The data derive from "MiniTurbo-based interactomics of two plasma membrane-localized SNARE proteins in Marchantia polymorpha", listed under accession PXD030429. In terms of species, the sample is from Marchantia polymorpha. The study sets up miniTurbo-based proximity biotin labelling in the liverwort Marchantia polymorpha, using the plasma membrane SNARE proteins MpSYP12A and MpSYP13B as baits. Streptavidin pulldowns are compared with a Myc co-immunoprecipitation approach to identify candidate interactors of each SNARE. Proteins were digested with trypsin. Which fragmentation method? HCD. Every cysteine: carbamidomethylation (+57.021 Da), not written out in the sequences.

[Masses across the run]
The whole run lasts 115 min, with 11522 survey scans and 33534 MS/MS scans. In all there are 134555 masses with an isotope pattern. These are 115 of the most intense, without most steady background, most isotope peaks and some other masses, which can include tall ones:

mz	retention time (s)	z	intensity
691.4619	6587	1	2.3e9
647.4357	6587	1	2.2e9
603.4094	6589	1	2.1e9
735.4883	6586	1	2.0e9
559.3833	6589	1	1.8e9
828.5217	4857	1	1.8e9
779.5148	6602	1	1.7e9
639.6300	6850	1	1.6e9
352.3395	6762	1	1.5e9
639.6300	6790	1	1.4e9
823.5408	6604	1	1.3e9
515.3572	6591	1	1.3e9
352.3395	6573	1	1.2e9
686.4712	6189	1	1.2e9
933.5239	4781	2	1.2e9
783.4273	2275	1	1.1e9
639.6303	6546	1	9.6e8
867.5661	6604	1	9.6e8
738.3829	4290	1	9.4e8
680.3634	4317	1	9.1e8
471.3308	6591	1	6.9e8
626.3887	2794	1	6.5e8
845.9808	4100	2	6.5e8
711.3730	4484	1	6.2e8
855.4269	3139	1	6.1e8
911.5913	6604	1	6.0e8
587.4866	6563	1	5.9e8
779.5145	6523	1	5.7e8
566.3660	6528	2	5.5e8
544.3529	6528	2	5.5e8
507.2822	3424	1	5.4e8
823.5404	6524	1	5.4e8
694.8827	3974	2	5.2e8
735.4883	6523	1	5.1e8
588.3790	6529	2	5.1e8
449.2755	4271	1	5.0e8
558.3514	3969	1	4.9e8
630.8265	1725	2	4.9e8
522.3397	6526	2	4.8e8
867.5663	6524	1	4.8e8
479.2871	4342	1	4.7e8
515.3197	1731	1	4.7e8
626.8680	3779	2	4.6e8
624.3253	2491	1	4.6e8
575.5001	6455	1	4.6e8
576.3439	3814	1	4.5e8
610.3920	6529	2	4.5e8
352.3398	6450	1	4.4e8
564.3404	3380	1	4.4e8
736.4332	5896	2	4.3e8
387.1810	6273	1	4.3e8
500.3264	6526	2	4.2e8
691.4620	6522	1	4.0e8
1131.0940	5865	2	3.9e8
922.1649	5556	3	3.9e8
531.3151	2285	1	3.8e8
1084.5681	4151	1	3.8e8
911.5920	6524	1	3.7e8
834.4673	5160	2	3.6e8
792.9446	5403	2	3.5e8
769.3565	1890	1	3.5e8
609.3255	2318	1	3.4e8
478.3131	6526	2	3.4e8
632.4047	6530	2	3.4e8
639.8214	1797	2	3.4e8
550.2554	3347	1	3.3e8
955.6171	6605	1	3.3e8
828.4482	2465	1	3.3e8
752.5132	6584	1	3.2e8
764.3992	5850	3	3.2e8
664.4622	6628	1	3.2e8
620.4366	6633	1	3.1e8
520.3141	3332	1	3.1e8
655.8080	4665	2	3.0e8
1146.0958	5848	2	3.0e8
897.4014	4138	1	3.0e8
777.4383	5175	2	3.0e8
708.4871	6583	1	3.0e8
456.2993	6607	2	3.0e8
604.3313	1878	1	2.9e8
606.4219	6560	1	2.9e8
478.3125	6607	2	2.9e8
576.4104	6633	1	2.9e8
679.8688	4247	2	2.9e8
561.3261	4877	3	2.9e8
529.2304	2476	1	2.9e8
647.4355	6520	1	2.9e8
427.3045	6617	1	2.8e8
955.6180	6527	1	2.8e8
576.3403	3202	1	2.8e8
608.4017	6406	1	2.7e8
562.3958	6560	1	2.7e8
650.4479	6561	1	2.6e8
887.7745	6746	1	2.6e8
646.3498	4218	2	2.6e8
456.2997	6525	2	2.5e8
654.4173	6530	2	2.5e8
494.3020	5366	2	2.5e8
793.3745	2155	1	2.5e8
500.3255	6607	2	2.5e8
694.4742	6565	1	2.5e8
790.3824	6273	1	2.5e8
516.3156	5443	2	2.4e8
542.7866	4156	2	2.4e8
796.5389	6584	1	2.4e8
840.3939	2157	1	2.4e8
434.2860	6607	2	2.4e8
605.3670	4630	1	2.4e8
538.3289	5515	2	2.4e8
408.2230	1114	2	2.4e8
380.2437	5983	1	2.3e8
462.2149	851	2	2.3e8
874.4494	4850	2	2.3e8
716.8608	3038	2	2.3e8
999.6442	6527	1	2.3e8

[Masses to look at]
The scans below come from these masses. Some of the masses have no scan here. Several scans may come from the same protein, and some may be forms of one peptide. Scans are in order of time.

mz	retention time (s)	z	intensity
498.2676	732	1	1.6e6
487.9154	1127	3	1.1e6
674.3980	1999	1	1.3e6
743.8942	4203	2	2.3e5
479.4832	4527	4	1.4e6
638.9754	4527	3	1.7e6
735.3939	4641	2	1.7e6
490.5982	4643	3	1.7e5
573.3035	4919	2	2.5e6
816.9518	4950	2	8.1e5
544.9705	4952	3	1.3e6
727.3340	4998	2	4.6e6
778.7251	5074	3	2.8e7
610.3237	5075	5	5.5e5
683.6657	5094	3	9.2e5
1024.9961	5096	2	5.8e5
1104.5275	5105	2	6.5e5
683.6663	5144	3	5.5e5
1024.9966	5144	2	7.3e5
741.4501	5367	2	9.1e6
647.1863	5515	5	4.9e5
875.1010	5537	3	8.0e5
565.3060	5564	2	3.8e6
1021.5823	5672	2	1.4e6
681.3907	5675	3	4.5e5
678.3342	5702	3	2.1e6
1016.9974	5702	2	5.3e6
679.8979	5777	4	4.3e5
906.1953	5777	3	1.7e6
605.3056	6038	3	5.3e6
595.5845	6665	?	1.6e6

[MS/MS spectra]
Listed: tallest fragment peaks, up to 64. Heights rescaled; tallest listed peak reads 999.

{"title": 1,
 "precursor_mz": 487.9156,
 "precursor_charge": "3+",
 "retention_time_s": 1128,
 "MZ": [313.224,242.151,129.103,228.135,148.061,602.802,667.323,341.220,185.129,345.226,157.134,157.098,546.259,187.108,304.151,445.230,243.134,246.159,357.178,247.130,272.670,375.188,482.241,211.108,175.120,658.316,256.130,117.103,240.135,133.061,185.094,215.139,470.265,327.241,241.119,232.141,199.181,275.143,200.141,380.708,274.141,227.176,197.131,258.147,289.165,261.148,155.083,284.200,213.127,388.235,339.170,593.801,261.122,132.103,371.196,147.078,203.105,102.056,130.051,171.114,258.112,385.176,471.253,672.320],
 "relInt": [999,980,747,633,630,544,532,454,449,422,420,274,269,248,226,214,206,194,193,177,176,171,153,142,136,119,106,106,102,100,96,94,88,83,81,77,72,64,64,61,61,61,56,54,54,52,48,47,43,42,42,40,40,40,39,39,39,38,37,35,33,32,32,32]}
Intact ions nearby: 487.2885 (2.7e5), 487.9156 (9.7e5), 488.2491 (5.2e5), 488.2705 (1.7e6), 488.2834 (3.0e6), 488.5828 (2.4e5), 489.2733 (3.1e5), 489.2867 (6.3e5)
Proposed sequence: KEISDETDRVGGR
Confidence: 0.99
Protein: Dynamin-related protein 1E (Mp_4g10080, A0AAF6B8B5)
Annotated peaks:
ion	m/z
y11^2	602.802
y12^2	667.323
y10^2	546.259
y8^2	445.230
y5^2	272.670
p-NH3^3	482.241
y1	175.120
y12-H2O^2	658.316
b2-H2O	240.135
b2-NH3	241.119
y2	232.141
y7^2	380.708
b2	258.147
y3	289.165
y4	388.235
y11-H2O^2	593.801
imm. E	102.056

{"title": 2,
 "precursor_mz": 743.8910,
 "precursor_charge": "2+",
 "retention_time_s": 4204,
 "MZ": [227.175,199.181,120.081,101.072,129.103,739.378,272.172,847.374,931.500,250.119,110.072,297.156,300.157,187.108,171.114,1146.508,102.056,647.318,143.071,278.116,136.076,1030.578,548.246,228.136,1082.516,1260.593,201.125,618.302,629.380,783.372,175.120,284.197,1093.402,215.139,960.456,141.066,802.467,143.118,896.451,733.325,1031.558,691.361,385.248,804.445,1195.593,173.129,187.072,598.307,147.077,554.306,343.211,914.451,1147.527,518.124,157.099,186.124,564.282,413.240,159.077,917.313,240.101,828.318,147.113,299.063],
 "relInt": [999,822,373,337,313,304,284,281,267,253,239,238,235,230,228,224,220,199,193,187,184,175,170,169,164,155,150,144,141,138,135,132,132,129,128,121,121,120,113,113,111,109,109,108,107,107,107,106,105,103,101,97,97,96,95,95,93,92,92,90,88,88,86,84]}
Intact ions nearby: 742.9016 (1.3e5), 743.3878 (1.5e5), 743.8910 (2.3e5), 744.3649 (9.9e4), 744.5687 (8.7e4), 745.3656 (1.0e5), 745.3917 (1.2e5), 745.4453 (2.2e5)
Proposed sequence: LLLGELNDQM[Oxidation]APR picked at isotope +1
Confidence: 0.99
Protein: GPN-loop GTPase 3 (AXG93_1130s1650, A0A176VHV9)
Annotated peaks:
ion	m/z
b2	227.175
a2	199.181
imm. Q	101.072
y2	272.172
y7	847.374
internal LGE	300.157
imm. E	102.056
y10-CH4SO	1082.516
y5	618.302
y7-CH4SO	783.372
y1	175.120
internal LLG	284.197
y8	960.456
y6	733.325
y5-CH4SO	554.306
y3	343.211
internal LLGE	413.240

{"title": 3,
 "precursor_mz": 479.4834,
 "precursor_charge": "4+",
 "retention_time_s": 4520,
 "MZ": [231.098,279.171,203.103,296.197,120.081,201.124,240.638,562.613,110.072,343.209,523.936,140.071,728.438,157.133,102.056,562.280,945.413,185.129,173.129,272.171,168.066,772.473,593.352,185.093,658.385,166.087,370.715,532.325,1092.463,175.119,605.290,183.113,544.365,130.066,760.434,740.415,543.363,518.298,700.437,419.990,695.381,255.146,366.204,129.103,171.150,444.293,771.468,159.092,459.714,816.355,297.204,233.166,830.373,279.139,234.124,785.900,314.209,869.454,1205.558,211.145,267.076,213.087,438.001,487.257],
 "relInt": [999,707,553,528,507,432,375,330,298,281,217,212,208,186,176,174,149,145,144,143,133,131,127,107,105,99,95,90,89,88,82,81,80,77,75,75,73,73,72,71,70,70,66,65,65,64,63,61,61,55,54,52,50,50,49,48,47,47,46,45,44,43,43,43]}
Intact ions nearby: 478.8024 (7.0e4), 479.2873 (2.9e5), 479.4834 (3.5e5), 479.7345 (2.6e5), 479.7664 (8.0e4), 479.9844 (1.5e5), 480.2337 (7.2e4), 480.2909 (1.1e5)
Proposed sequence: TEDGTREWAEFLHAPR
Confidence: 0.99
Protein: Dynamin-related protein 1E (Mp_4g10080, A0AAF6B8B5)
Annotated peaks:
ion	m/z
b2	231.098
a2	203.103
imm. F	120.081
y4^2	240.638
y14^3 isotope	562.613
imm. H	110.072
y3	343.209
y13^3	523.936
imm. E	102.056
y14^3	562.280
y2	272.171
y5	593.352
y6^2	370.715
y1	175.119
y15^3	605.290
y6	740.415
y2-NH3	255.146
imm. W	159.092
b2-H2O	213.087
Probable co-eluting peptide: ALLDVGLVR (2+), giving b2 185.129, y4 444.293, y5 543.363, y6 658.385, y7 771.468

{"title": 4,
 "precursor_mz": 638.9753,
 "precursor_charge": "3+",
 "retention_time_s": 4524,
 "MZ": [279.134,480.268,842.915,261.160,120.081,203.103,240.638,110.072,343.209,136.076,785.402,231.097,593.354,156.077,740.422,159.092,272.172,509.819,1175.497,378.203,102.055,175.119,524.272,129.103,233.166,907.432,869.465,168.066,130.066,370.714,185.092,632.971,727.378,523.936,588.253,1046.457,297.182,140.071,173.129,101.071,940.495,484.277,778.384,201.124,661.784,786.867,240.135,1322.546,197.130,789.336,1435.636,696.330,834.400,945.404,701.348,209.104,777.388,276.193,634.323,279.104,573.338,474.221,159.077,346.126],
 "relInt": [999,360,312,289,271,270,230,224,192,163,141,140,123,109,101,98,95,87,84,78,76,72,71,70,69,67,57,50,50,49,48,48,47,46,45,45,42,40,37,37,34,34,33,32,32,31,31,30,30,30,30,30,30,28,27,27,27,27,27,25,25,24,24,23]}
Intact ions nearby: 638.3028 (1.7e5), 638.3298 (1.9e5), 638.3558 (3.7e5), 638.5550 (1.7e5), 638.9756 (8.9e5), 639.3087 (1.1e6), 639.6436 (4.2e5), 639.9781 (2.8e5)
Same neutral mass as scan 3, in a different charge state and at about the same time. Recurring here: scan 3's y1, y2, y3, y4^2, y5, y6, y6^2 and y13^3.
Proposed sequence: TEDGTREWAEFLHAPR
Confidence: 0.99
Protein: Dynamin-related protein 1E (Mp_4g10080, A0AAF6B8B5)
Annotated peaks:
ion	m/z
y4	480.268
y14^2	842.915
internal FL	261.160
imm. F	120.081
a2	203.103
y4^2	240.638
imm. H	110.072
y3	343.209
y13^2	785.402
b2	231.097
y5	593.354
y6	740.422
imm. W	159.092
y2	272.172
b10	1175.497
imm. E	102.055
y1	175.119
y13^3 isotope	524.272
internal FL-CO	233.166
y15^2	907.432
y7	869.465
y6^2	370.714
p-H2O^3	632.971
y13^3	523.936
b10^2	588.253
b9	1046.457
y5^2	297.182
y8	940.495
b11^2	661.784
b13^2	786.867
b7	789.336
y14-NH3^2	834.400
internal HA	209.104
internal GT	159.077
b3	346.126

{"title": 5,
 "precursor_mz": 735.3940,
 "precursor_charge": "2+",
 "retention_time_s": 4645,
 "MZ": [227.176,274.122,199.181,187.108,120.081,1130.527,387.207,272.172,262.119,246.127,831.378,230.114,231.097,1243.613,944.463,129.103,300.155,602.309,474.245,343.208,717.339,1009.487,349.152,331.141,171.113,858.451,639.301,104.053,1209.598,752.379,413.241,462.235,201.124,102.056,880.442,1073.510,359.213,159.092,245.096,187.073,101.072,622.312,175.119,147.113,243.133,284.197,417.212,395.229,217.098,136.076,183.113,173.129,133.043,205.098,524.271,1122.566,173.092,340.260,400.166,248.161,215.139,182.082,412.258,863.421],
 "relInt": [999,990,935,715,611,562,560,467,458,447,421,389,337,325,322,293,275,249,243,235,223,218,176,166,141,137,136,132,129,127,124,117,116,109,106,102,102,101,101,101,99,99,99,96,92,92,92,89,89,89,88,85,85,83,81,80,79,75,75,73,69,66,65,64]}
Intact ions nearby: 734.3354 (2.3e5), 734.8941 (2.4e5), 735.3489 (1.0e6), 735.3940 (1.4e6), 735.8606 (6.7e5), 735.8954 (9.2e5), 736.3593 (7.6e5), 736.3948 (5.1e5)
Proposed sequence: LLLGELNDQMAPR
Confidence: 0.99
Protein: GPN-loop GTPase 3 (AXG93_1130s1650, A0A176VHV9)
Annotated peaks:
ion	m/z
b2	227.176
a2	199.181
y10	1130.527
y2	272.172
y7	831.378
y11	1243.613
y8	944.463
internal LGE	300.155
y5	602.309
y4	474.245
y3	343.208
y6	717.339
internal QMA	331.141
imm. M	104.053
internal LLGE	413.241
imm. E	102.056
y9	1073.510
imm. Q	101.072
y11^2	622.312
y1	175.119
internal LLG	284.197
b3	340.260
Probable co-eluting peptide: FNSLEQIDEFTK (2+), giving y1 147.113, y2 248.161, b2 262.119, b3 349.152, y3 395.229, b4 462.235, y4 524.271, y5 639.301, y6 752.379, y7 880.442, y8 1009.487, y9 1122.566, y10 1209.598

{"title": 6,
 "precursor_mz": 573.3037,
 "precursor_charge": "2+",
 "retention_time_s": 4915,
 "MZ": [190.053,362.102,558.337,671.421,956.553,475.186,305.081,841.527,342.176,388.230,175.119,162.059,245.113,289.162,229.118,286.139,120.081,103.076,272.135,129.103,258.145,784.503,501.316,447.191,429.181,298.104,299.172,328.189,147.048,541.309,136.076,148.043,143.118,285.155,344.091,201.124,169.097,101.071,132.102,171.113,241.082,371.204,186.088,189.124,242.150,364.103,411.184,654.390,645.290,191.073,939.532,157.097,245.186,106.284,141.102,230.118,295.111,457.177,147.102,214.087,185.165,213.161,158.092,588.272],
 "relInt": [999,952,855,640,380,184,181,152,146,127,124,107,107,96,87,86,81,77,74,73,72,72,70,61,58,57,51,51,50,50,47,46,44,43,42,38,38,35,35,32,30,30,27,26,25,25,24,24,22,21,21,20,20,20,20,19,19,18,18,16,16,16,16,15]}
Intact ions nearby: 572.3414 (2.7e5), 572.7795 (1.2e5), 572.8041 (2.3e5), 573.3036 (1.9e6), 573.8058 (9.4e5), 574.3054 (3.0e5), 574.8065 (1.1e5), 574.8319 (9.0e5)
Proposed sequence: [Acetyl]-M[Oxidation]DGLIGLVNR
Confidence: 0.99
Protein: Dynamin-related protein 1E (Mp_4g10080, A0AAF6B8B5)
Annotated peaks:
ion	m/z
b1	190.053
b3	362.102
y5	558.337
y6	671.421
y9	956.553
b4	475.186
b2	305.081
y8	841.527
y3	388.230
y1	175.119
a1	162.059
y2	289.162
internal DGL	286.139
y2-NH3	272.135
y7	784.503
y4	501.316
a4	447.191
b3-CH4SO	298.104
y5-NH3	541.309
internal GL-CO	143.118
b3-H2O	344.091
internal GL	171.113
b2-CH4SO	241.082
y3-NH3	371.204
y6-NH3	654.390
b6	645.290
y9-NH3	939.532
b4-H2O	457.177
internal LV-CO	185.165
internal LV	213.161
y1-NH3	158.092
b5	588.272

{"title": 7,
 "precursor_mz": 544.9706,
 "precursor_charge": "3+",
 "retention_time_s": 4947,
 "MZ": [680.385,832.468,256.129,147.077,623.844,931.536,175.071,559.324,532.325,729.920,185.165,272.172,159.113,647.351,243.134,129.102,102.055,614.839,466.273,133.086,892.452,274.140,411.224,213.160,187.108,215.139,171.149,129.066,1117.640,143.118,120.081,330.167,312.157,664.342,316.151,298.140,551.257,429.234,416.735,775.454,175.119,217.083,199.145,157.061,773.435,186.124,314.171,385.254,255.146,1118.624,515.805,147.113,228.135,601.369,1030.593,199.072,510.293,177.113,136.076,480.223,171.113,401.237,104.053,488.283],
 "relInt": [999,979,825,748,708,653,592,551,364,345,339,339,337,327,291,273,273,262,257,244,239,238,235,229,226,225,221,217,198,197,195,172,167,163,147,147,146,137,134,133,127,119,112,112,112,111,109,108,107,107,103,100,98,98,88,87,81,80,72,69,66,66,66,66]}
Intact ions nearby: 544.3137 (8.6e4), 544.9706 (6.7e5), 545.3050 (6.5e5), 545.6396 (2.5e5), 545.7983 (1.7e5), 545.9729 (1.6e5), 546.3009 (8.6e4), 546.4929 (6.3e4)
Proposed sequence: SSVLESVVGKDFLPR
Confidence: 0.99
Protein: Dynamin-related protein 1E (Mp_4g10080, A0AAF6B8B5)
Annotated peaks:
ion	m/z
y12^2	680.385
y7	832.468
b3-H2O	256.129
a2	147.077
y11^2	623.844
y8	931.536
b2	175.071
y10^2	559.324
y4	532.325
y13^2	729.920
internal VL-CO	185.165
y2	272.172
internal SV-CO	159.113
y5	647.351
internal LE	243.134
imm. E	102.055
y11-H2O^2	614.839
y8^2	466.273
b3	274.140
internal VL	213.160
internal SV	187.108
internal LE-CO	215.139
internal VV-CO	171.149
y10	1117.640
imm. F	120.081
internal LES	330.167
internal LES-H2O	312.157
internal ESV	316.151
internal ESV-H2O	298.140
internal SVLE	429.234
y7^2	416.735
y6	775.454
y1	175.119
internal ES	217.083
internal VV	199.145
b2-H2O	157.061
y14^2	773.435
internal GK	186.124
y3	385.254
y2-NH3	255.146
y9^2	515.805
internal ES-H2O	199.072

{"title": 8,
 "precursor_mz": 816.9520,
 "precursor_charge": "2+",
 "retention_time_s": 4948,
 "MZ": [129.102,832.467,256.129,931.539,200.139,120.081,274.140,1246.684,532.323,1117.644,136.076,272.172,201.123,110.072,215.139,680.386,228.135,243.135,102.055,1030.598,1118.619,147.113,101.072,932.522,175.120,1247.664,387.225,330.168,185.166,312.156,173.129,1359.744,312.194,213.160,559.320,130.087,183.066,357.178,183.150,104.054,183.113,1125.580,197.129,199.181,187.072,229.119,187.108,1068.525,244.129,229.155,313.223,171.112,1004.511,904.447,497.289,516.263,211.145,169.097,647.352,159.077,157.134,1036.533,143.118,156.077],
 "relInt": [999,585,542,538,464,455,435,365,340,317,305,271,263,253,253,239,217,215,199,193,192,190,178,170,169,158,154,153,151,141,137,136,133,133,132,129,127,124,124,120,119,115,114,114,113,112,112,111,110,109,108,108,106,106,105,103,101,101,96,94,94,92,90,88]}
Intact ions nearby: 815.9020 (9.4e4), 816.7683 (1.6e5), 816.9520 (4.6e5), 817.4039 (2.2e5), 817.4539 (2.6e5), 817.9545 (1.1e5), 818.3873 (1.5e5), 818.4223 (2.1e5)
The same neutral mass as scan 7, in a different charge state and at about the same time. Shared peaks include scan 7's y2, y4, y5, y7, y8, y10, y10^2 and y12^2.
Proposed sequence: SSVLESVVGKDFLPR
Confidence: 0.99
Protein: Dynamin-related protein 1E (Mp_4g10080, A0AAF6B8B5)
Annotated peaks:
ion	m/z
y7	832.467
b3-H2O	256.129
y8	931.539
imm. F	120.081
b3	274.140
y11	1246.684
y4	532.323
y10	1117.644
y2	272.172
y12^2	680.386
imm. E	102.055
y9	1030.598
y1	175.120
b4	387.225
internal LES	330.168
internal LES-H2O	312.156
y12	1359.744
y10^2	559.320
b5	516.263
y5	647.352

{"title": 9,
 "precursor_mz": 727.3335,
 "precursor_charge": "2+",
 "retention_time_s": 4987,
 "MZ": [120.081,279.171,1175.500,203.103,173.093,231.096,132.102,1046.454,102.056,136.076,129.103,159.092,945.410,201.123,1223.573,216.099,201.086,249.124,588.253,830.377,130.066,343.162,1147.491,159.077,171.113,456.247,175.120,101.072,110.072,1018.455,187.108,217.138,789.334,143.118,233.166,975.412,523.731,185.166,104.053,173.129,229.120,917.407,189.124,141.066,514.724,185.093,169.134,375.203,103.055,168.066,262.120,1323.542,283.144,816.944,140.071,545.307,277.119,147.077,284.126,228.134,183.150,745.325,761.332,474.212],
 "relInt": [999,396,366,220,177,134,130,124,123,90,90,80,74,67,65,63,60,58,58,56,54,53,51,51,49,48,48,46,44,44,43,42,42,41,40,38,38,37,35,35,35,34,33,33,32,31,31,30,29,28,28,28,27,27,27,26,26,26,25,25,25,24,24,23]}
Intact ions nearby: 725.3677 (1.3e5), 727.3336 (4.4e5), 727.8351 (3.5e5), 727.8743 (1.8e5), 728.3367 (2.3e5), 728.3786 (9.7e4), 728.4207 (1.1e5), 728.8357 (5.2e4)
Relative to scan 4, this peptide measures about 461.25 Da lighter. Recurring here: that scan's b2, b7, b9, b10 and b10^2. Shifted by that mass: scan 4's y5 to 132.102 (y1 here), y6 to 279.171 (y2 here).
Proposed sequence: TEDGTREWAEFL
Confidence: 0.99
Protein: Dynamin-related protein 1E (Mp_4g10080, A0AAF6B8B5)
Annotated peaks:
ion	m/z
imm. F	120.081
y2	279.171
b10	1175.500
a2	203.103
internal AE-CO	173.093
b2	231.096
y1	132.102
b9	1046.454
imm. E	102.056
imm. W	159.092
y10	1223.573
internal AE	201.086
internal EF-CO	249.124
b10^2	588.253
internal GT	159.077
a9	1018.455
b7	789.334
b8	975.412
b9^2	523.731
internal GT-H2O	141.066
b9-H2O^2	514.724
internal EF	277.119

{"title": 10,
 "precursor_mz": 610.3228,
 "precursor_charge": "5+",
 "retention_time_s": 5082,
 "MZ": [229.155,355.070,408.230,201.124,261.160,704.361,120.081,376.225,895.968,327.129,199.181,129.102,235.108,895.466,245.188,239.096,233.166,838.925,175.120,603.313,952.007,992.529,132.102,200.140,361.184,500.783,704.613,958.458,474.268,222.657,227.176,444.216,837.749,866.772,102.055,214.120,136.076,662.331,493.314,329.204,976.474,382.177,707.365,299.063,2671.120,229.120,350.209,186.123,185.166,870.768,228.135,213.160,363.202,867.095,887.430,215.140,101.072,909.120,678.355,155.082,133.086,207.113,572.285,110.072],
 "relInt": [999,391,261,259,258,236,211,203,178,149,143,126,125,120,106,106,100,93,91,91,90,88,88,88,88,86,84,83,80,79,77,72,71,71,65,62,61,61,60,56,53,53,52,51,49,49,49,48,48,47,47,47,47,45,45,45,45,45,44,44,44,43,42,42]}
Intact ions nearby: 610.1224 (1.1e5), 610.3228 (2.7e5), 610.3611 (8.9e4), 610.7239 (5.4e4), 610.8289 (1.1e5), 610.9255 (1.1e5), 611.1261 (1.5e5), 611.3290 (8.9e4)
Proposed sequence: YNHAIHVSALDRDLALLPGGDLTEIGER picked at isotope +2
Confidence: 0.90
Protein: ABC-type xenobiotic transporter (AXG93_2550s1470, A0A176VLG8)
Annotated peaks:
ion	m/z
y6	704.361
b16^2 isotope	895.968
b16^2	895.466
b15^2	838.925
y1	175.120
y5	603.313
b17^2	952.007
y3	361.184
y4	474.268
imm. E	102.055
imm. Y	136.076
b9-NH3	976.474
y4-NH3^2	229.120
y11^2	572.285
imm. H	110.072

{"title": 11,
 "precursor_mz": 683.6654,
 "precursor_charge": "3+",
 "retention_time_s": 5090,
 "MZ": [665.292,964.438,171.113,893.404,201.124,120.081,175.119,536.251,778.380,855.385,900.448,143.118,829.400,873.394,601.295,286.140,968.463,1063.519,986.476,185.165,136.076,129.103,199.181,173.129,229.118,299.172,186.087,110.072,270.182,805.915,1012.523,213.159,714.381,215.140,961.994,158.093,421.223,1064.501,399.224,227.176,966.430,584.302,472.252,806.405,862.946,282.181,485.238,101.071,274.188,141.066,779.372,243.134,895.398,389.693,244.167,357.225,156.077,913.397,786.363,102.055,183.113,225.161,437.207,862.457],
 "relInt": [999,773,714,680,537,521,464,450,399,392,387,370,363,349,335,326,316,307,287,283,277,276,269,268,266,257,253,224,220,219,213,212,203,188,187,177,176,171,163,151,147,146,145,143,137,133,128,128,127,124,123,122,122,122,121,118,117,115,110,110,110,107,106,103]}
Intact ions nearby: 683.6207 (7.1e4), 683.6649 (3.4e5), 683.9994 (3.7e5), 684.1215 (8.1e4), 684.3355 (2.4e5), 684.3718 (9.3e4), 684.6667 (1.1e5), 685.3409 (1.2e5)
Proposed sequence: VAVEGQSDSIVADIEDM[Oxidation]VR
Confidence: 0.99
Protein: Dynamin-related protein 1E (Mp_4g10080, A0AAF6B8B5)
Annotated peaks:
ion	m/z
y5	665.292
y8	964.438
b2	171.113
y7	893.404
internal SI	201.124
y1	175.119
y4	536.251
y6	778.380
b9-H2O	855.385
y8-CH4SO	900.448
a2	143.118
b9	873.394
y5-CH4SO	601.295
internal VEG	286.140
b10-H2O	968.463
y9	1063.519
b10	986.476
internal IV-CO	185.165
internal SI-CO	173.129
internal VE	229.118
internal GQ	186.087
b3	270.182
internal IV	213.159
y6-CH4SO	714.381
internal IE-CO	215.140
y1-NH3	158.093
y3	421.223
b4	399.224
b6	584.302
y4-CH4SO	472.252
imm. Q	101.071
y2	274.188
internal IE	243.134
y6^2	389.693
y3-CH4SO	357.225
b8	786.363
imm. E	102.055
internal SI-H2O	183.113

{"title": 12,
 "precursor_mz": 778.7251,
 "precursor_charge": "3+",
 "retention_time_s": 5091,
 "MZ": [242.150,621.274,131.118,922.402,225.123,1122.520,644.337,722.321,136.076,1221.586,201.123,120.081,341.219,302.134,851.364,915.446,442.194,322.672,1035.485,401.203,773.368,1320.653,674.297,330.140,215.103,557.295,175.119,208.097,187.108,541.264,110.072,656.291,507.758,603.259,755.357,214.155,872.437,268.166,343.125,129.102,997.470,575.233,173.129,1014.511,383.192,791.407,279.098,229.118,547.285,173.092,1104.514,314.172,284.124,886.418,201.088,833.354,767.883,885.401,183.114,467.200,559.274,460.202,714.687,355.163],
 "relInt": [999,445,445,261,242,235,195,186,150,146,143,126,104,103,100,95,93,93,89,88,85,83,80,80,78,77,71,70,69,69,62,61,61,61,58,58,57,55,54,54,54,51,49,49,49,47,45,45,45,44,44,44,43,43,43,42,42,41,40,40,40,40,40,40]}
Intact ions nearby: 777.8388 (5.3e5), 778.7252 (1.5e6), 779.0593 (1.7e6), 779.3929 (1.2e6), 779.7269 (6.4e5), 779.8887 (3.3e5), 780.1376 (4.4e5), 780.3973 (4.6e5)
Proposed sequence: not identified

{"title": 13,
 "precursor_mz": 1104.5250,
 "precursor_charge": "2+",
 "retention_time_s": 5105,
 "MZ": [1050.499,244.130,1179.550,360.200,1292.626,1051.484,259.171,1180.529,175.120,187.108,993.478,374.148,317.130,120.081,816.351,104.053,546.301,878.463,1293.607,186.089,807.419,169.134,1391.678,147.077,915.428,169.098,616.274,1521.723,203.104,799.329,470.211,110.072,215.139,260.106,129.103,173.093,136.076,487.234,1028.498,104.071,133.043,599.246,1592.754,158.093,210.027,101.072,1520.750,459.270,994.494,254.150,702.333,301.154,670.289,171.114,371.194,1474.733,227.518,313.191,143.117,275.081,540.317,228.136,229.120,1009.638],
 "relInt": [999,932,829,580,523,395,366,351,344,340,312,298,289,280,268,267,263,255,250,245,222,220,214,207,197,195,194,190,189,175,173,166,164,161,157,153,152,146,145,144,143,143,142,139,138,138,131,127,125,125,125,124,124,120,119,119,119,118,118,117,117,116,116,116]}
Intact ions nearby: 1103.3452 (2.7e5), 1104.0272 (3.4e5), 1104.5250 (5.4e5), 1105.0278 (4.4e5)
Proposed sequence: NAMGLEAEVLEGGENFSVGQR picked at isotope +1
Confidence: 0.99
Protein: ABC-type xenobiotic transporter (AXG93_2550s1470, A0A176VLG8)
Annotated peaks:
ion	m/z
y10	1050.499
internal SVG	244.130
y11	1179.550
y3	360.200
y12	1292.626
y1	175.120
internal SV	187.108
y9	993.478
b4	374.148
b3	317.130
imm. F	120.081
b8	816.351
imm. M	104.053
y5	546.301
b2	186.089
y7	807.419
y13	1391.678
b9	915.428
internal SV-H2O	169.098
b6	616.274
b8-NH3	799.329
b5-NH3	470.211
internal AMG	260.106
b5	487.234
b10	1028.498
b6-NH3	599.246
a2	158.093
imm. Q	101.072
y14	1520.750
y4	459.270
b7-NH3	670.289
internal GL	171.114
internal GLEA	371.194
internal GL-CO	143.117
internal EV	229.120

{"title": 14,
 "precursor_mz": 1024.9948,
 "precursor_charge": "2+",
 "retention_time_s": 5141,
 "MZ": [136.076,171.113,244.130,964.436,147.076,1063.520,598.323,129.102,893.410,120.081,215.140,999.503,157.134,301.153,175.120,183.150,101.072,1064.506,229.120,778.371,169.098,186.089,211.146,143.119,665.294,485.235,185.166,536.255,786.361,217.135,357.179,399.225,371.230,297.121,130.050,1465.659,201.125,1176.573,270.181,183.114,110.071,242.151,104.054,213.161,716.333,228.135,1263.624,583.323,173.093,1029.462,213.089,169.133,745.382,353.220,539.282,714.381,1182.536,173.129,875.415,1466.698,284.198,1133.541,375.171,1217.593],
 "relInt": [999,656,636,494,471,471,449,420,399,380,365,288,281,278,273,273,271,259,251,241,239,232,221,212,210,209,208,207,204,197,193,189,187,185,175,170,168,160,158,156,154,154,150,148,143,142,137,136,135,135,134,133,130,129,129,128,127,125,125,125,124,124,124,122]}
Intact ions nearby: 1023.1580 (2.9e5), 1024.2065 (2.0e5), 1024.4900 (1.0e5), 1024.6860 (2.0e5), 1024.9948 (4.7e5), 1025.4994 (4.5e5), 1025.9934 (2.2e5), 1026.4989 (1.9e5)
Same neutral mass as scan 11, at another charge. Recurring here: that scan's b8, y1, y4, y5, y6, y7, y8 and y9.
Proposed sequence: VAVEGQSDSIVADIEDM[Oxidation]VR
Confidence: 0.99
Protein: Dynamin-related protein 1E (Mp_4g10080, A0AAF6B8B5)
Annotated peaks:
ion	m/z
b2	171.113
y8	964.436
y9	1063.520
y7	893.410
y1	175.120
imm. Q	101.072
y6	778.371
a2	143.119
y5	665.294
y4	536.255
b8	786.361
internal AVEG	357.179
b4	399.225
a4	371.230
y13	1465.659
y10	1176.573
b3	270.181
imm. M	104.054
y11	1263.624
y6-CH4SO	714.381
internal IVA	284.198

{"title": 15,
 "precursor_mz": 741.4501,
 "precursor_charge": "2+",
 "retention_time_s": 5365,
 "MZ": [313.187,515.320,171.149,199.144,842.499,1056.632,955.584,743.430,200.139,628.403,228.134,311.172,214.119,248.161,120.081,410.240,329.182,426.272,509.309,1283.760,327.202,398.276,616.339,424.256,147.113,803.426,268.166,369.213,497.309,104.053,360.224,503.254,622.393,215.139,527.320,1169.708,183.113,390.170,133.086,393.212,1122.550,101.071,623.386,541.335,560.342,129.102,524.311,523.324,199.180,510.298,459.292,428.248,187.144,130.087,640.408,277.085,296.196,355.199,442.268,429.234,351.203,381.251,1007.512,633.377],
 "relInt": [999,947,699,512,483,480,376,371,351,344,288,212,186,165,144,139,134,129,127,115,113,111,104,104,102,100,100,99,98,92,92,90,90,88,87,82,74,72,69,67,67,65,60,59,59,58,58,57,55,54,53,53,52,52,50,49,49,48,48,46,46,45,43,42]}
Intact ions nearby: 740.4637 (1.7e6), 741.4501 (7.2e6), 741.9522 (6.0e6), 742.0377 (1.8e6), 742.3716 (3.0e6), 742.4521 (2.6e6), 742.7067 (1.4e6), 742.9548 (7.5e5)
Proposed sequence: VVNLTLVDLPGLTK
Confidence: 0.99
Protein: Dynamin-related protein 1E (Mp_4g10080, A0AAF6B8B5)
Annotated peaks:
ion	m/z
b3	313.187
y5	515.320
a2	171.149
b2	199.144
y8	842.499
y10	1056.632
y9	955.584
y7	743.430
internal NL-CO	200.139
y6	628.403
internal NL	228.134
internal NLT-H2O	311.172
internal VN	214.119
y2	248.161
internal NLT	329.182
b4	426.272
b5-H2O	509.309
y12	1283.760
internal VNL	327.202
a4	398.276
y1	147.113
internal LPG	268.166
internal PGLT	369.213
y5-H2O	497.309
b6-H2O	622.393
internal LT	215.139
b5	527.320
y11	1169.708
y1-H2O	129.102
b5-NH3	510.298
internal VNLT	428.248
internal LT-CO	187.144
y1-NH3	130.087
b6	640.408
internal NLTL	442.268
internal TLVD	429.234
internal LPGL	381.251
y12-H2O^2	633.377

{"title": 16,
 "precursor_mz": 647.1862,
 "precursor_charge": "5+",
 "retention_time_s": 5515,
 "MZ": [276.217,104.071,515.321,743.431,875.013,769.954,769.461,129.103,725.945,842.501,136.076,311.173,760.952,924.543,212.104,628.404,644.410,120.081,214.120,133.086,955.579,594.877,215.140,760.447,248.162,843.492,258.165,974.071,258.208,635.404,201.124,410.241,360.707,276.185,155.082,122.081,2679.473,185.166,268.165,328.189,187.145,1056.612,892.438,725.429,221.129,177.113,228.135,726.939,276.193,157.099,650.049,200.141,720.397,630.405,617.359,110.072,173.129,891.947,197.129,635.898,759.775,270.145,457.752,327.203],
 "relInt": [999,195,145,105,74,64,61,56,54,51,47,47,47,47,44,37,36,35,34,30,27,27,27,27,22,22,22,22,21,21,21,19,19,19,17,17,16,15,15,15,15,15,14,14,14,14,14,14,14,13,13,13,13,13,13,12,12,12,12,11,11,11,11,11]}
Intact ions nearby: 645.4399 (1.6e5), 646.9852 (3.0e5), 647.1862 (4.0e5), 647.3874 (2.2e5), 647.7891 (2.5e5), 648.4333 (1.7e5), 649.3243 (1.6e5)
Proposed sequence: KGISKIPIHLTVYSPNVVNLTLVDLPGLTK picked at isotope +2
Confidence: 0.90
Protein: Dynamin-related protein 1E (Mp_4g10080, A0AAF6B8B5)
Annotated peaks:
ion	m/z
y5	515.321
y7	743.431
b16^2	875.013
b14^2	769.461
y1-H2O	129.103
b13^2	725.945
y8	842.501
imm. Y	136.076
internal PNV	311.173
b14-NH3^2	760.952
b17^2	924.543
y6	628.404
b12^2	644.410
y9	955.579
b11^2	594.877
b14-H2O^2	760.447
y2	248.162
y5^2	258.165
b18^2	974.071
b12-H2O^2	635.404
y4-NH3^2	201.124
internal PNVV	410.241
internal LPG	268.165
internal LVD	328.189
b20^3	725.429
imm. H	110.072
b12-NH3^2	635.898
internal VNL	327.203

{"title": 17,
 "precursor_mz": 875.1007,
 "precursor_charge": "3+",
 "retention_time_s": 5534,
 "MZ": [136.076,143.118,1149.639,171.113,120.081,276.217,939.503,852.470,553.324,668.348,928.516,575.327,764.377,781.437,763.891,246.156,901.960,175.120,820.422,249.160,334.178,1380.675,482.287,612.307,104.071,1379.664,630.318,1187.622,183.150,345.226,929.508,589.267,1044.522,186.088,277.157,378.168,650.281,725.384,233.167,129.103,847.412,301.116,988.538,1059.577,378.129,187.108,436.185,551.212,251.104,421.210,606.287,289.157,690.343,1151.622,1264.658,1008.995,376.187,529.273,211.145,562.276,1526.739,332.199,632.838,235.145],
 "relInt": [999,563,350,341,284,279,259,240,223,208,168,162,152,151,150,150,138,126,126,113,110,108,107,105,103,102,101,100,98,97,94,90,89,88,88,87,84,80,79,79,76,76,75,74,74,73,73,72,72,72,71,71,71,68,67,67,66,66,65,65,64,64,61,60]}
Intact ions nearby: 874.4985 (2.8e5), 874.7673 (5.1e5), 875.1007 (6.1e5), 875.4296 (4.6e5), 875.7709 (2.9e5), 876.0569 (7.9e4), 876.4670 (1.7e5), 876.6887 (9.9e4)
Proposed sequence: AVYSNADVYLFDDPLSALDAHVAR picked at isotope +1
Confidence: 0.99
Protein: ABC-type xenobiotic transporter (AXG93_2550s1470, A0A176VLG8)
Annotated peaks:
ion	m/z
imm. Y	136.076
a2	143.118
y11	1149.639
b2	171.113
imm. F	120.081
y9	939.503
y8	852.470
y5	553.324
y6	668.348
y11^2	575.327
y7	781.437
y14^2	763.891
y2	246.156
y16^2	901.960
y1	175.120
y15^2	820.422
internal YL-CO	249.160
b3	334.178
y13 isotope	1380.675
y4	482.287
y13	1379.664
internal PL-CO	183.150
y3	345.226
b6-NH3	589.267
y19^2	1044.522
internal NA	186.088
internal YL	277.157
internal DVY	378.168
internal NAD	301.116
internal FDD	378.129
internal YSNA	436.185
internal YS	251.104
b4	421.210
b6	606.287
y13^2	690.343
y12	1264.658
y18^2	1008.995
internal LFD	376.187
internal PL	211.145
y14	1526.739
y12^2	632.838

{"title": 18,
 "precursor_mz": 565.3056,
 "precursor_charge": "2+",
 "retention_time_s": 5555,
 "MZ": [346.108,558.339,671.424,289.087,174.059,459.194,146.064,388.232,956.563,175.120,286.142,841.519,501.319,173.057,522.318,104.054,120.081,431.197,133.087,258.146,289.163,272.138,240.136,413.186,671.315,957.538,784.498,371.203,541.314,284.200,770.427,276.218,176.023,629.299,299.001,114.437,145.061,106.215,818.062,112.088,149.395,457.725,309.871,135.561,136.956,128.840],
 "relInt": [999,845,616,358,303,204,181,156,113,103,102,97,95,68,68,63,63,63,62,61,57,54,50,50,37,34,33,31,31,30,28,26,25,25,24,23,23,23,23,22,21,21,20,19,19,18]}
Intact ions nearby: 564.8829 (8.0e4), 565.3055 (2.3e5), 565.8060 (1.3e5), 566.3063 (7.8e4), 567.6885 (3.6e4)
Against scan 6, this peptide measures about 16.00 Da lighter. Recurring here: that scan's y1, y2, y3, y4, y5, y6 and y9. Shifted by that mass: scan 6's b1 to 174.059, b2 to 289.087, b3 to 346.108, b4 to 459.194, b6 to 629.299.
Proposed sequence: [Acetyl]-MDGLIGLVNR
Confidence: 0.99
Protein: Dynamin-related protein 1E (Mp_4g10080, A0AAF6B8B5)
Annotated peaks:
ion	m/z
b3	346.108
y5	558.339
y6	671.424
b2	289.087
b1	174.059
b4	459.194
a1	146.064
y3	388.232
y9	956.563
y1	175.120
internal DGL	286.142
y4	501.319
internal DG	173.057
imm. M	104.054
a4	431.197
y2	289.163
y2-NH3	272.138
y3-NH3	371.203
y5-NH3	541.314
internal GLI	284.200
b6	629.299
internal DG-CO	145.061
imm. R-NH3	112.088

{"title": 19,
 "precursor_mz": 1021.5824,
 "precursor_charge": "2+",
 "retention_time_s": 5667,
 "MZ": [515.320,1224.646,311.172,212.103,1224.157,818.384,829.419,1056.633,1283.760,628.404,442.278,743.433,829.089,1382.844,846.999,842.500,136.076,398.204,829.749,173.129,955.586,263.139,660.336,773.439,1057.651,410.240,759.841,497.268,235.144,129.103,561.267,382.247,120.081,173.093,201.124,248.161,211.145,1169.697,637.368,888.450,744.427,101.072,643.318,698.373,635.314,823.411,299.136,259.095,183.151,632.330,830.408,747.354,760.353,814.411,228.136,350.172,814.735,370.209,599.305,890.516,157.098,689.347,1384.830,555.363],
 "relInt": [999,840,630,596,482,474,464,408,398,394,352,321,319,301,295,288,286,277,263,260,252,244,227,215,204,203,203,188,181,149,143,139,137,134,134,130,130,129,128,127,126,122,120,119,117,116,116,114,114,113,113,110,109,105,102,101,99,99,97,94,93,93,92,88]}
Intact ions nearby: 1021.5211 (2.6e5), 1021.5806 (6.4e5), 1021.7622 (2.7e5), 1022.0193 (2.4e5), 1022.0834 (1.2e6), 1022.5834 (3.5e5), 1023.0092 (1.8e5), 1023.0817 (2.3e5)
Relative to scan 15, the neutral mass is about 560.26 Da heavier. Shared peaks include scan 15's y2, y5, y6, y7, y8, y9, y10 and y12.
Proposed sequence: VYSPNVVNLTLVDLPGLTK
Confidence: 0.99
Protein: Dynamin-related protein 1E (Mp_4g10080, A0AAF6B8B5)
Annotated peaks:
ion	m/z
y5	515.320
internal PNV	311.172
y10	1056.633
y12	1283.760
y6	628.404
y7	743.433
y16^2	846.999
y8	842.500
imm. Y	136.076
internal SPNV	398.204
y9	955.586
b2	263.139
b6	660.336
internal PNVV	410.240
a2	235.144
y1-H2O	129.103
b5	561.267
y2	248.161
internal PNVVNL	637.368
internal SPN	299.136
b3	350.172
y17^2	890.516

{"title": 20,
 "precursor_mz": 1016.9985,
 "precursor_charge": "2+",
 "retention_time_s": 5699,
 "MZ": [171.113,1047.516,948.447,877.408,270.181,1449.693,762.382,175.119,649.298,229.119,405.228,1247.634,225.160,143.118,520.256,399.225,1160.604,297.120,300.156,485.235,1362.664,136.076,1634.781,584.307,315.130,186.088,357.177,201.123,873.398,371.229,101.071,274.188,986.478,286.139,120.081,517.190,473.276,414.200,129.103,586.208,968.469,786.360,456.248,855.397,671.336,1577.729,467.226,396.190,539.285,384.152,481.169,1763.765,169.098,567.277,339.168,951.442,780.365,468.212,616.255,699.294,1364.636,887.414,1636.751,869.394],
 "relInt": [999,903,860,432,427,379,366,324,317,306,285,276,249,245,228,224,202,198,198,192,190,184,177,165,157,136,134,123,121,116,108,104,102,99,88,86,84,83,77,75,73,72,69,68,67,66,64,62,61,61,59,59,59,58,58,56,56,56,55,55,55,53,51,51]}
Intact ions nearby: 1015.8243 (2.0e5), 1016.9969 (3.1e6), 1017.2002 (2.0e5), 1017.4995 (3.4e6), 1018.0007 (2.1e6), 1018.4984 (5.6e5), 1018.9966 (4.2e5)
Relative to scan 11, the neutral mass is about 15.99 Da lighter. Recurring here: that scan's b3, b4, b6, b8, b9, b10, y1 and y2. Moved by the same mass: that scan's y3 to 405.228, y4 to 520.256, y5 to 649.298, y6 to 762.382, y7 to 877.408.
Proposed sequence: VAVEGQSDSIVADIEDMVR
Confidence: 0.99
Protein: Dynamin-related protein 1E (Mp_4g10080, A0AAF6B8B5)
Annotated peaks:
ion	m/z
b2	171.113
y9	1047.516
y8	948.447
y7	877.408
b3	270.181
y13	1449.693
y6	762.382
y1	175.119
y5	649.298
internal VE	229.119
y3	405.228
y11	1247.634
a2	143.118
y4	520.256
b4	399.225
y10	1160.604
internal EGQ-H2O	297.120
internal AVE	300.156
y12	1362.664
y15	1634.781
b6	584.307
internal EGQ	315.130
internal GQ	186.088
internal AVEG	357.177
internal SI	201.123
b9	873.398
a4	371.229
imm. Q	101.071
y2	274.188
b10	986.478
internal VEG	286.139
internal VEGQ	414.200
b10-H2O	968.469
b8	786.360
b5	456.248
b7	671.336
b6-NH3	567.277
y14-H2O^2	780.365

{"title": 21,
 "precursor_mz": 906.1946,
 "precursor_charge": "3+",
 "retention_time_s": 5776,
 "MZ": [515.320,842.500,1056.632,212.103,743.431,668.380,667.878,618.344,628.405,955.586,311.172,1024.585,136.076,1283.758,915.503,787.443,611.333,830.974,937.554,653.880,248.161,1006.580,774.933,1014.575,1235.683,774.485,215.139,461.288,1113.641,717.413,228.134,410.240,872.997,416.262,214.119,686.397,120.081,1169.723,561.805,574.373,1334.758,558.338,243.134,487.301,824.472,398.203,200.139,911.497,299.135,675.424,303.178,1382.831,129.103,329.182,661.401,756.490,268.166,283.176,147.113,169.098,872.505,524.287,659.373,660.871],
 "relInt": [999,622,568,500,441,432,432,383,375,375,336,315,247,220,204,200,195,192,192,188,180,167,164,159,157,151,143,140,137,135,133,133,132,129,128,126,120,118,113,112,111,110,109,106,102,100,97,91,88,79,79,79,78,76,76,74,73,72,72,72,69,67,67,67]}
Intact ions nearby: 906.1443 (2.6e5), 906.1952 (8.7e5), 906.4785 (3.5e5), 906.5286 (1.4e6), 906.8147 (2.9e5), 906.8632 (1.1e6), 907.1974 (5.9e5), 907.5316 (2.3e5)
Compared with scan 19, the neutral mass is about 674.41 Da heavier. The peaks in common include that scan's y2, y5, y6, y7, y8, y9, y10 and y12. Shifted by that mass: scan 19's b2 to 937.554 (b8 here), b3 to 1024.585 (b9 here), b5 to 1235.683 (b11 here), b6 to 1334.758 (b12 here).
Proposed sequence: IPIHLTVYSPNVVNLTLVDLPGLTK
Confidence: 0.99
Protein: Dynamin-related protein 1E (Mp_4g10080, A0AAF6B8B5)
Annotated peaks:
ion	m/z
y5	515.320
y8	842.500
y10	1056.632
internal PN	212.103
y7	743.431
b12^2 isotope	668.380
b12^2	667.878
b11^2	618.344
y6	628.405
y9	955.586
internal PNV	311.172
b9	1024.585
imm. Y	136.076
y12	1283.758
b15^2	830.974
b8	937.554
y2	248.161
b9-H2O	1006.580
b11	1235.683
b7	774.485
internal LT	215.139
b4	461.288
b13^2	717.413
internal NL	228.134
internal PNVV	410.240
internal NV	214.119
y11	1169.723
b5	574.373
b12	1334.758
internal SPNV	398.203
internal NL-CO	200.139
internal SPN	299.135
b6	675.424
y13	1382.831
y1-H2O	129.103
internal NLT	329.182
internal PIHLTV	661.401
internal LPG	268.166
y1	147.113
internal PNVVN	524.287
Probable co-eluting peptide: ELLAEEAQEFGLSSVVVQTQAALQR (3+), giving b2 243.134, y2 303.178, y3 416.262, y4 487.301, y5 558.338, y6 686.397, y7 787.443, y8 915.503, y9 1014.575, y10 1113.641

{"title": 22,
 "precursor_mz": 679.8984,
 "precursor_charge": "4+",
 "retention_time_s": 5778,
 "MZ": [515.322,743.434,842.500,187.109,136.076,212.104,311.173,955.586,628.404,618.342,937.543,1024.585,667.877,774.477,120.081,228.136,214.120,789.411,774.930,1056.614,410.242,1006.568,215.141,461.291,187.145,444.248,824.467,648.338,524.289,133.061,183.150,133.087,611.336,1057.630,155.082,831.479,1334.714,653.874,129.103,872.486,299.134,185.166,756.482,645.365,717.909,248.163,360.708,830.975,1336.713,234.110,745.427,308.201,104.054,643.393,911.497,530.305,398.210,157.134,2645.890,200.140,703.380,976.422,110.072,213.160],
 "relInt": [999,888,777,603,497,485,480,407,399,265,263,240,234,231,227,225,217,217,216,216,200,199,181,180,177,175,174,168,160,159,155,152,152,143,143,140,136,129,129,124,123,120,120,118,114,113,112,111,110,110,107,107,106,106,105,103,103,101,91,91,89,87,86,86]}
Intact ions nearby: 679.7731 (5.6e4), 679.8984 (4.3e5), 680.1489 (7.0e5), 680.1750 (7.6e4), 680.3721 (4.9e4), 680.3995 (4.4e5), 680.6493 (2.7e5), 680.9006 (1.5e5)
The same neutral mass as scan 21, in a different charge state and at about the same time. The peaks in common include scan 21's b15^2, y2, y5, y6, y7, y8, y9 and y10.
Proposed sequence: IPIHLTVYSPNVVNLTLVDLPGLTK
Confidence: 0.99
Protein: Dynamin-related protein 1E (Mp_4g10080, A0AAF6B8B5)
Annotated peaks:
ion	m/z
y5	515.322
y7	743.434
y8	842.500
imm. Y	136.076
internal PN	212.104
internal PNV	311.173
y9	955.586
y6	628.404
b11^2	618.342
b8	937.543
b9	1024.585
b12^2	667.877
b7	774.477
internal NL	228.136
internal NV	214.120
y10	1056.614
internal PNVV	410.242
b9-H2O	1006.568
internal LT	215.141
b4	461.291
internal LT-CO	187.145
a2	183.150
internal PG	155.082
b15^2 isotope	831.479
y1-H2O	129.103
b16-H2O^2	872.486
internal SPN	299.134
internal LV-CO	185.166
b7-H2O	756.482
y2	248.163
b15^2	830.975
internal NL-CO	200.140
imm. H	110.072
internal LV	213.160

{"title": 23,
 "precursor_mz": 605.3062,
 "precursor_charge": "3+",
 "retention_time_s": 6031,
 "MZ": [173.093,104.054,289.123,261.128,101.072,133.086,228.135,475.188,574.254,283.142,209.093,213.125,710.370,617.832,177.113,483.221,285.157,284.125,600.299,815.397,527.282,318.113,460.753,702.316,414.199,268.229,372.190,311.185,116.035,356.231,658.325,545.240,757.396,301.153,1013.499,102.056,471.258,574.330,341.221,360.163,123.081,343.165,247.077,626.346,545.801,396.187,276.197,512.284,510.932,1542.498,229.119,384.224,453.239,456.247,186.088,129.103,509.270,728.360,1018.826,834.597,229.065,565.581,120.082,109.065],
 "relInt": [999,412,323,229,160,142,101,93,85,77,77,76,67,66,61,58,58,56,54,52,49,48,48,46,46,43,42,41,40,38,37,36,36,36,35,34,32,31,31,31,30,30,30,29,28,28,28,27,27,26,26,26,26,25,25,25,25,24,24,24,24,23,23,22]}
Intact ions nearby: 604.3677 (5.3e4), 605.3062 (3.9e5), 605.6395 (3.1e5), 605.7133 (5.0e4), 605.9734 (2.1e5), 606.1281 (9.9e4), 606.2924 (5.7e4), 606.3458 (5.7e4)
Proposed sequence: unknown

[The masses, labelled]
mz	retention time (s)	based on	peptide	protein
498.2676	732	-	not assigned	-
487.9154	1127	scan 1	KEISDETDRVGGR	Dynamin-related protein 1E (A0AAF6B8B5)
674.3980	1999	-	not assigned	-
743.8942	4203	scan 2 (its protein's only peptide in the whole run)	LLLGELNDQM[Oxidation]APR picked at isotope +1	GPN-loop GTPase 3 (A0A176VHV9) (rests on one peptide)
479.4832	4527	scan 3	TEDGTREWAEFLHAPR	Dynamin-related protein 1E (A0AAF6B8B5)
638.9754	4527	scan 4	TEDGTREWAEFLHAPR	Dynamin-related protein 1E (A0AAF6B8B5)
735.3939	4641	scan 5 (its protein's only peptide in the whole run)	LLLGELNDQMAPR	GPN-loop GTPase 3 (A0A176VHV9) (rests on one peptide)
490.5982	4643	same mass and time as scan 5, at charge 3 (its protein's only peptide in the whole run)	LLLGELNDQMAPR	GPN-loop GTPase 3 (A0A176VHV9) (rests on one peptide)
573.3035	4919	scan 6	[Acetyl]-M[Oxidation]DGLIGLVNR	Dynamin-related protein 1E (A0AAF6B8B5)
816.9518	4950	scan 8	SSVLESVVGKDFLPR	Dynamin-related protein 1E (A0AAF6B8B5)
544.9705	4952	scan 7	SSVLESVVGKDFLPR	Dynamin-related protein 1E (A0AAF6B8B5)
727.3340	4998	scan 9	TEDGTREWAEFL	Dynamin-related protein 1E (A0AAF6B8B5)
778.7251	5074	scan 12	not assigned	-
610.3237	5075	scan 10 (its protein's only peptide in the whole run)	YNHAIHVSALDRDLALLPGGDLTEIGER picked at isotope +2	ABC-type xenobiotic transporter (A0A176VLG8) (rests on one peptide)
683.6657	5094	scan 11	VAVEGQSDSIVADIEDM[Oxidation]VR	Dynamin-related protein 1E (A0AAF6B8B5)
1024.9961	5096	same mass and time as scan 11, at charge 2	VAVEGQSDSIVADIEDM[Oxidation]VR	Dynamin-related protein 1E (A0AAF6B8B5)
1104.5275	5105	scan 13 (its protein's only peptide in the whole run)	NAMGLEAEVLEGGENFSVGQR picked at isotope +1	ABC-type xenobiotic transporter (A0A176VLG8) (rests on one peptide)
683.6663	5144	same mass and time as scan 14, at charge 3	VAVEGQSDSIVADIEDM[Oxidation]VR	Dynamin-related protein 1E (A0AAF6B8B5)
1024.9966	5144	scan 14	VAVEGQSDSIVADIEDM[Oxidation]VR	Dynamin-related protein 1E (A0AAF6B8B5)
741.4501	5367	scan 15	VVNLTLVDLPGLTK	Dynamin-related protein 1E (A0AAF6B8B5)
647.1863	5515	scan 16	KGISKIPIHLTVYSPNVVNLTLVDLPGLTK picked at isotope +2	Dynamin-related protein 1E (A0AAF6B8B5)
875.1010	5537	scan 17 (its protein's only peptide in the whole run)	AVYSNADVYLFDDPLSALDAHVAR picked at isotope +1	ABC-type xenobiotic transporter (A0A176VLG8) (rests on one peptide)
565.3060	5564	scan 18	[Acetyl]-MDGLIGLVNR	Dynamin-related protein 1E (A0AAF6B8B5)
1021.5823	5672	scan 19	VYSPNVVNLTLVDLPGLTK	Dynamin-related protein 1E (A0AAF6B8B5)
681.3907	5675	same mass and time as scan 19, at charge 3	VYSPNVVNLTLVDLPGLTK	Dynamin-related protein 1E (A0AAF6B8B5)
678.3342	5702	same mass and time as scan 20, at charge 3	VAVEGQSDSIVADIEDMVR	Dynamin-related protein 1E (A0AAF6B8B5)
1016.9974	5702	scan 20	VAVEGQSDSIVADIEDMVR	Dynamin-related protein 1E (A0AAF6B8B5)
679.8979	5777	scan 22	IPIHLTVYSPNVVNLTLVDLPGLTK	Dynamin-related protein 1E (A0AAF6B8B5)
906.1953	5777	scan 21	IPIHLTVYSPNVVNLTLVDLPGLTK	Dynamin-related protein 1E (A0AAF6B8B5)
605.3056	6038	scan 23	not assigned	-
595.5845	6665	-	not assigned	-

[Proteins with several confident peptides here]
- Scans 1, 3, 4, 6, 7, 8, 9, 11, 14, 15, 16, 18, 19, 20, 21 and 22: 10 peptides of Dynamin-related protein 1E (Mp_4g10080, A0AAF6B8B5). These scans cover residues 1-10, 48-62, 79-94 and 105-166 of its 646 residues.
- Scans 10, 13 and 17: 3 peptides of ABC-type xenobiotic transporter (AXG93_2550s1470, A0A176VLG8). These scans cover residues 714-741, 758-781 and 1372-1392 of its 1640 residues.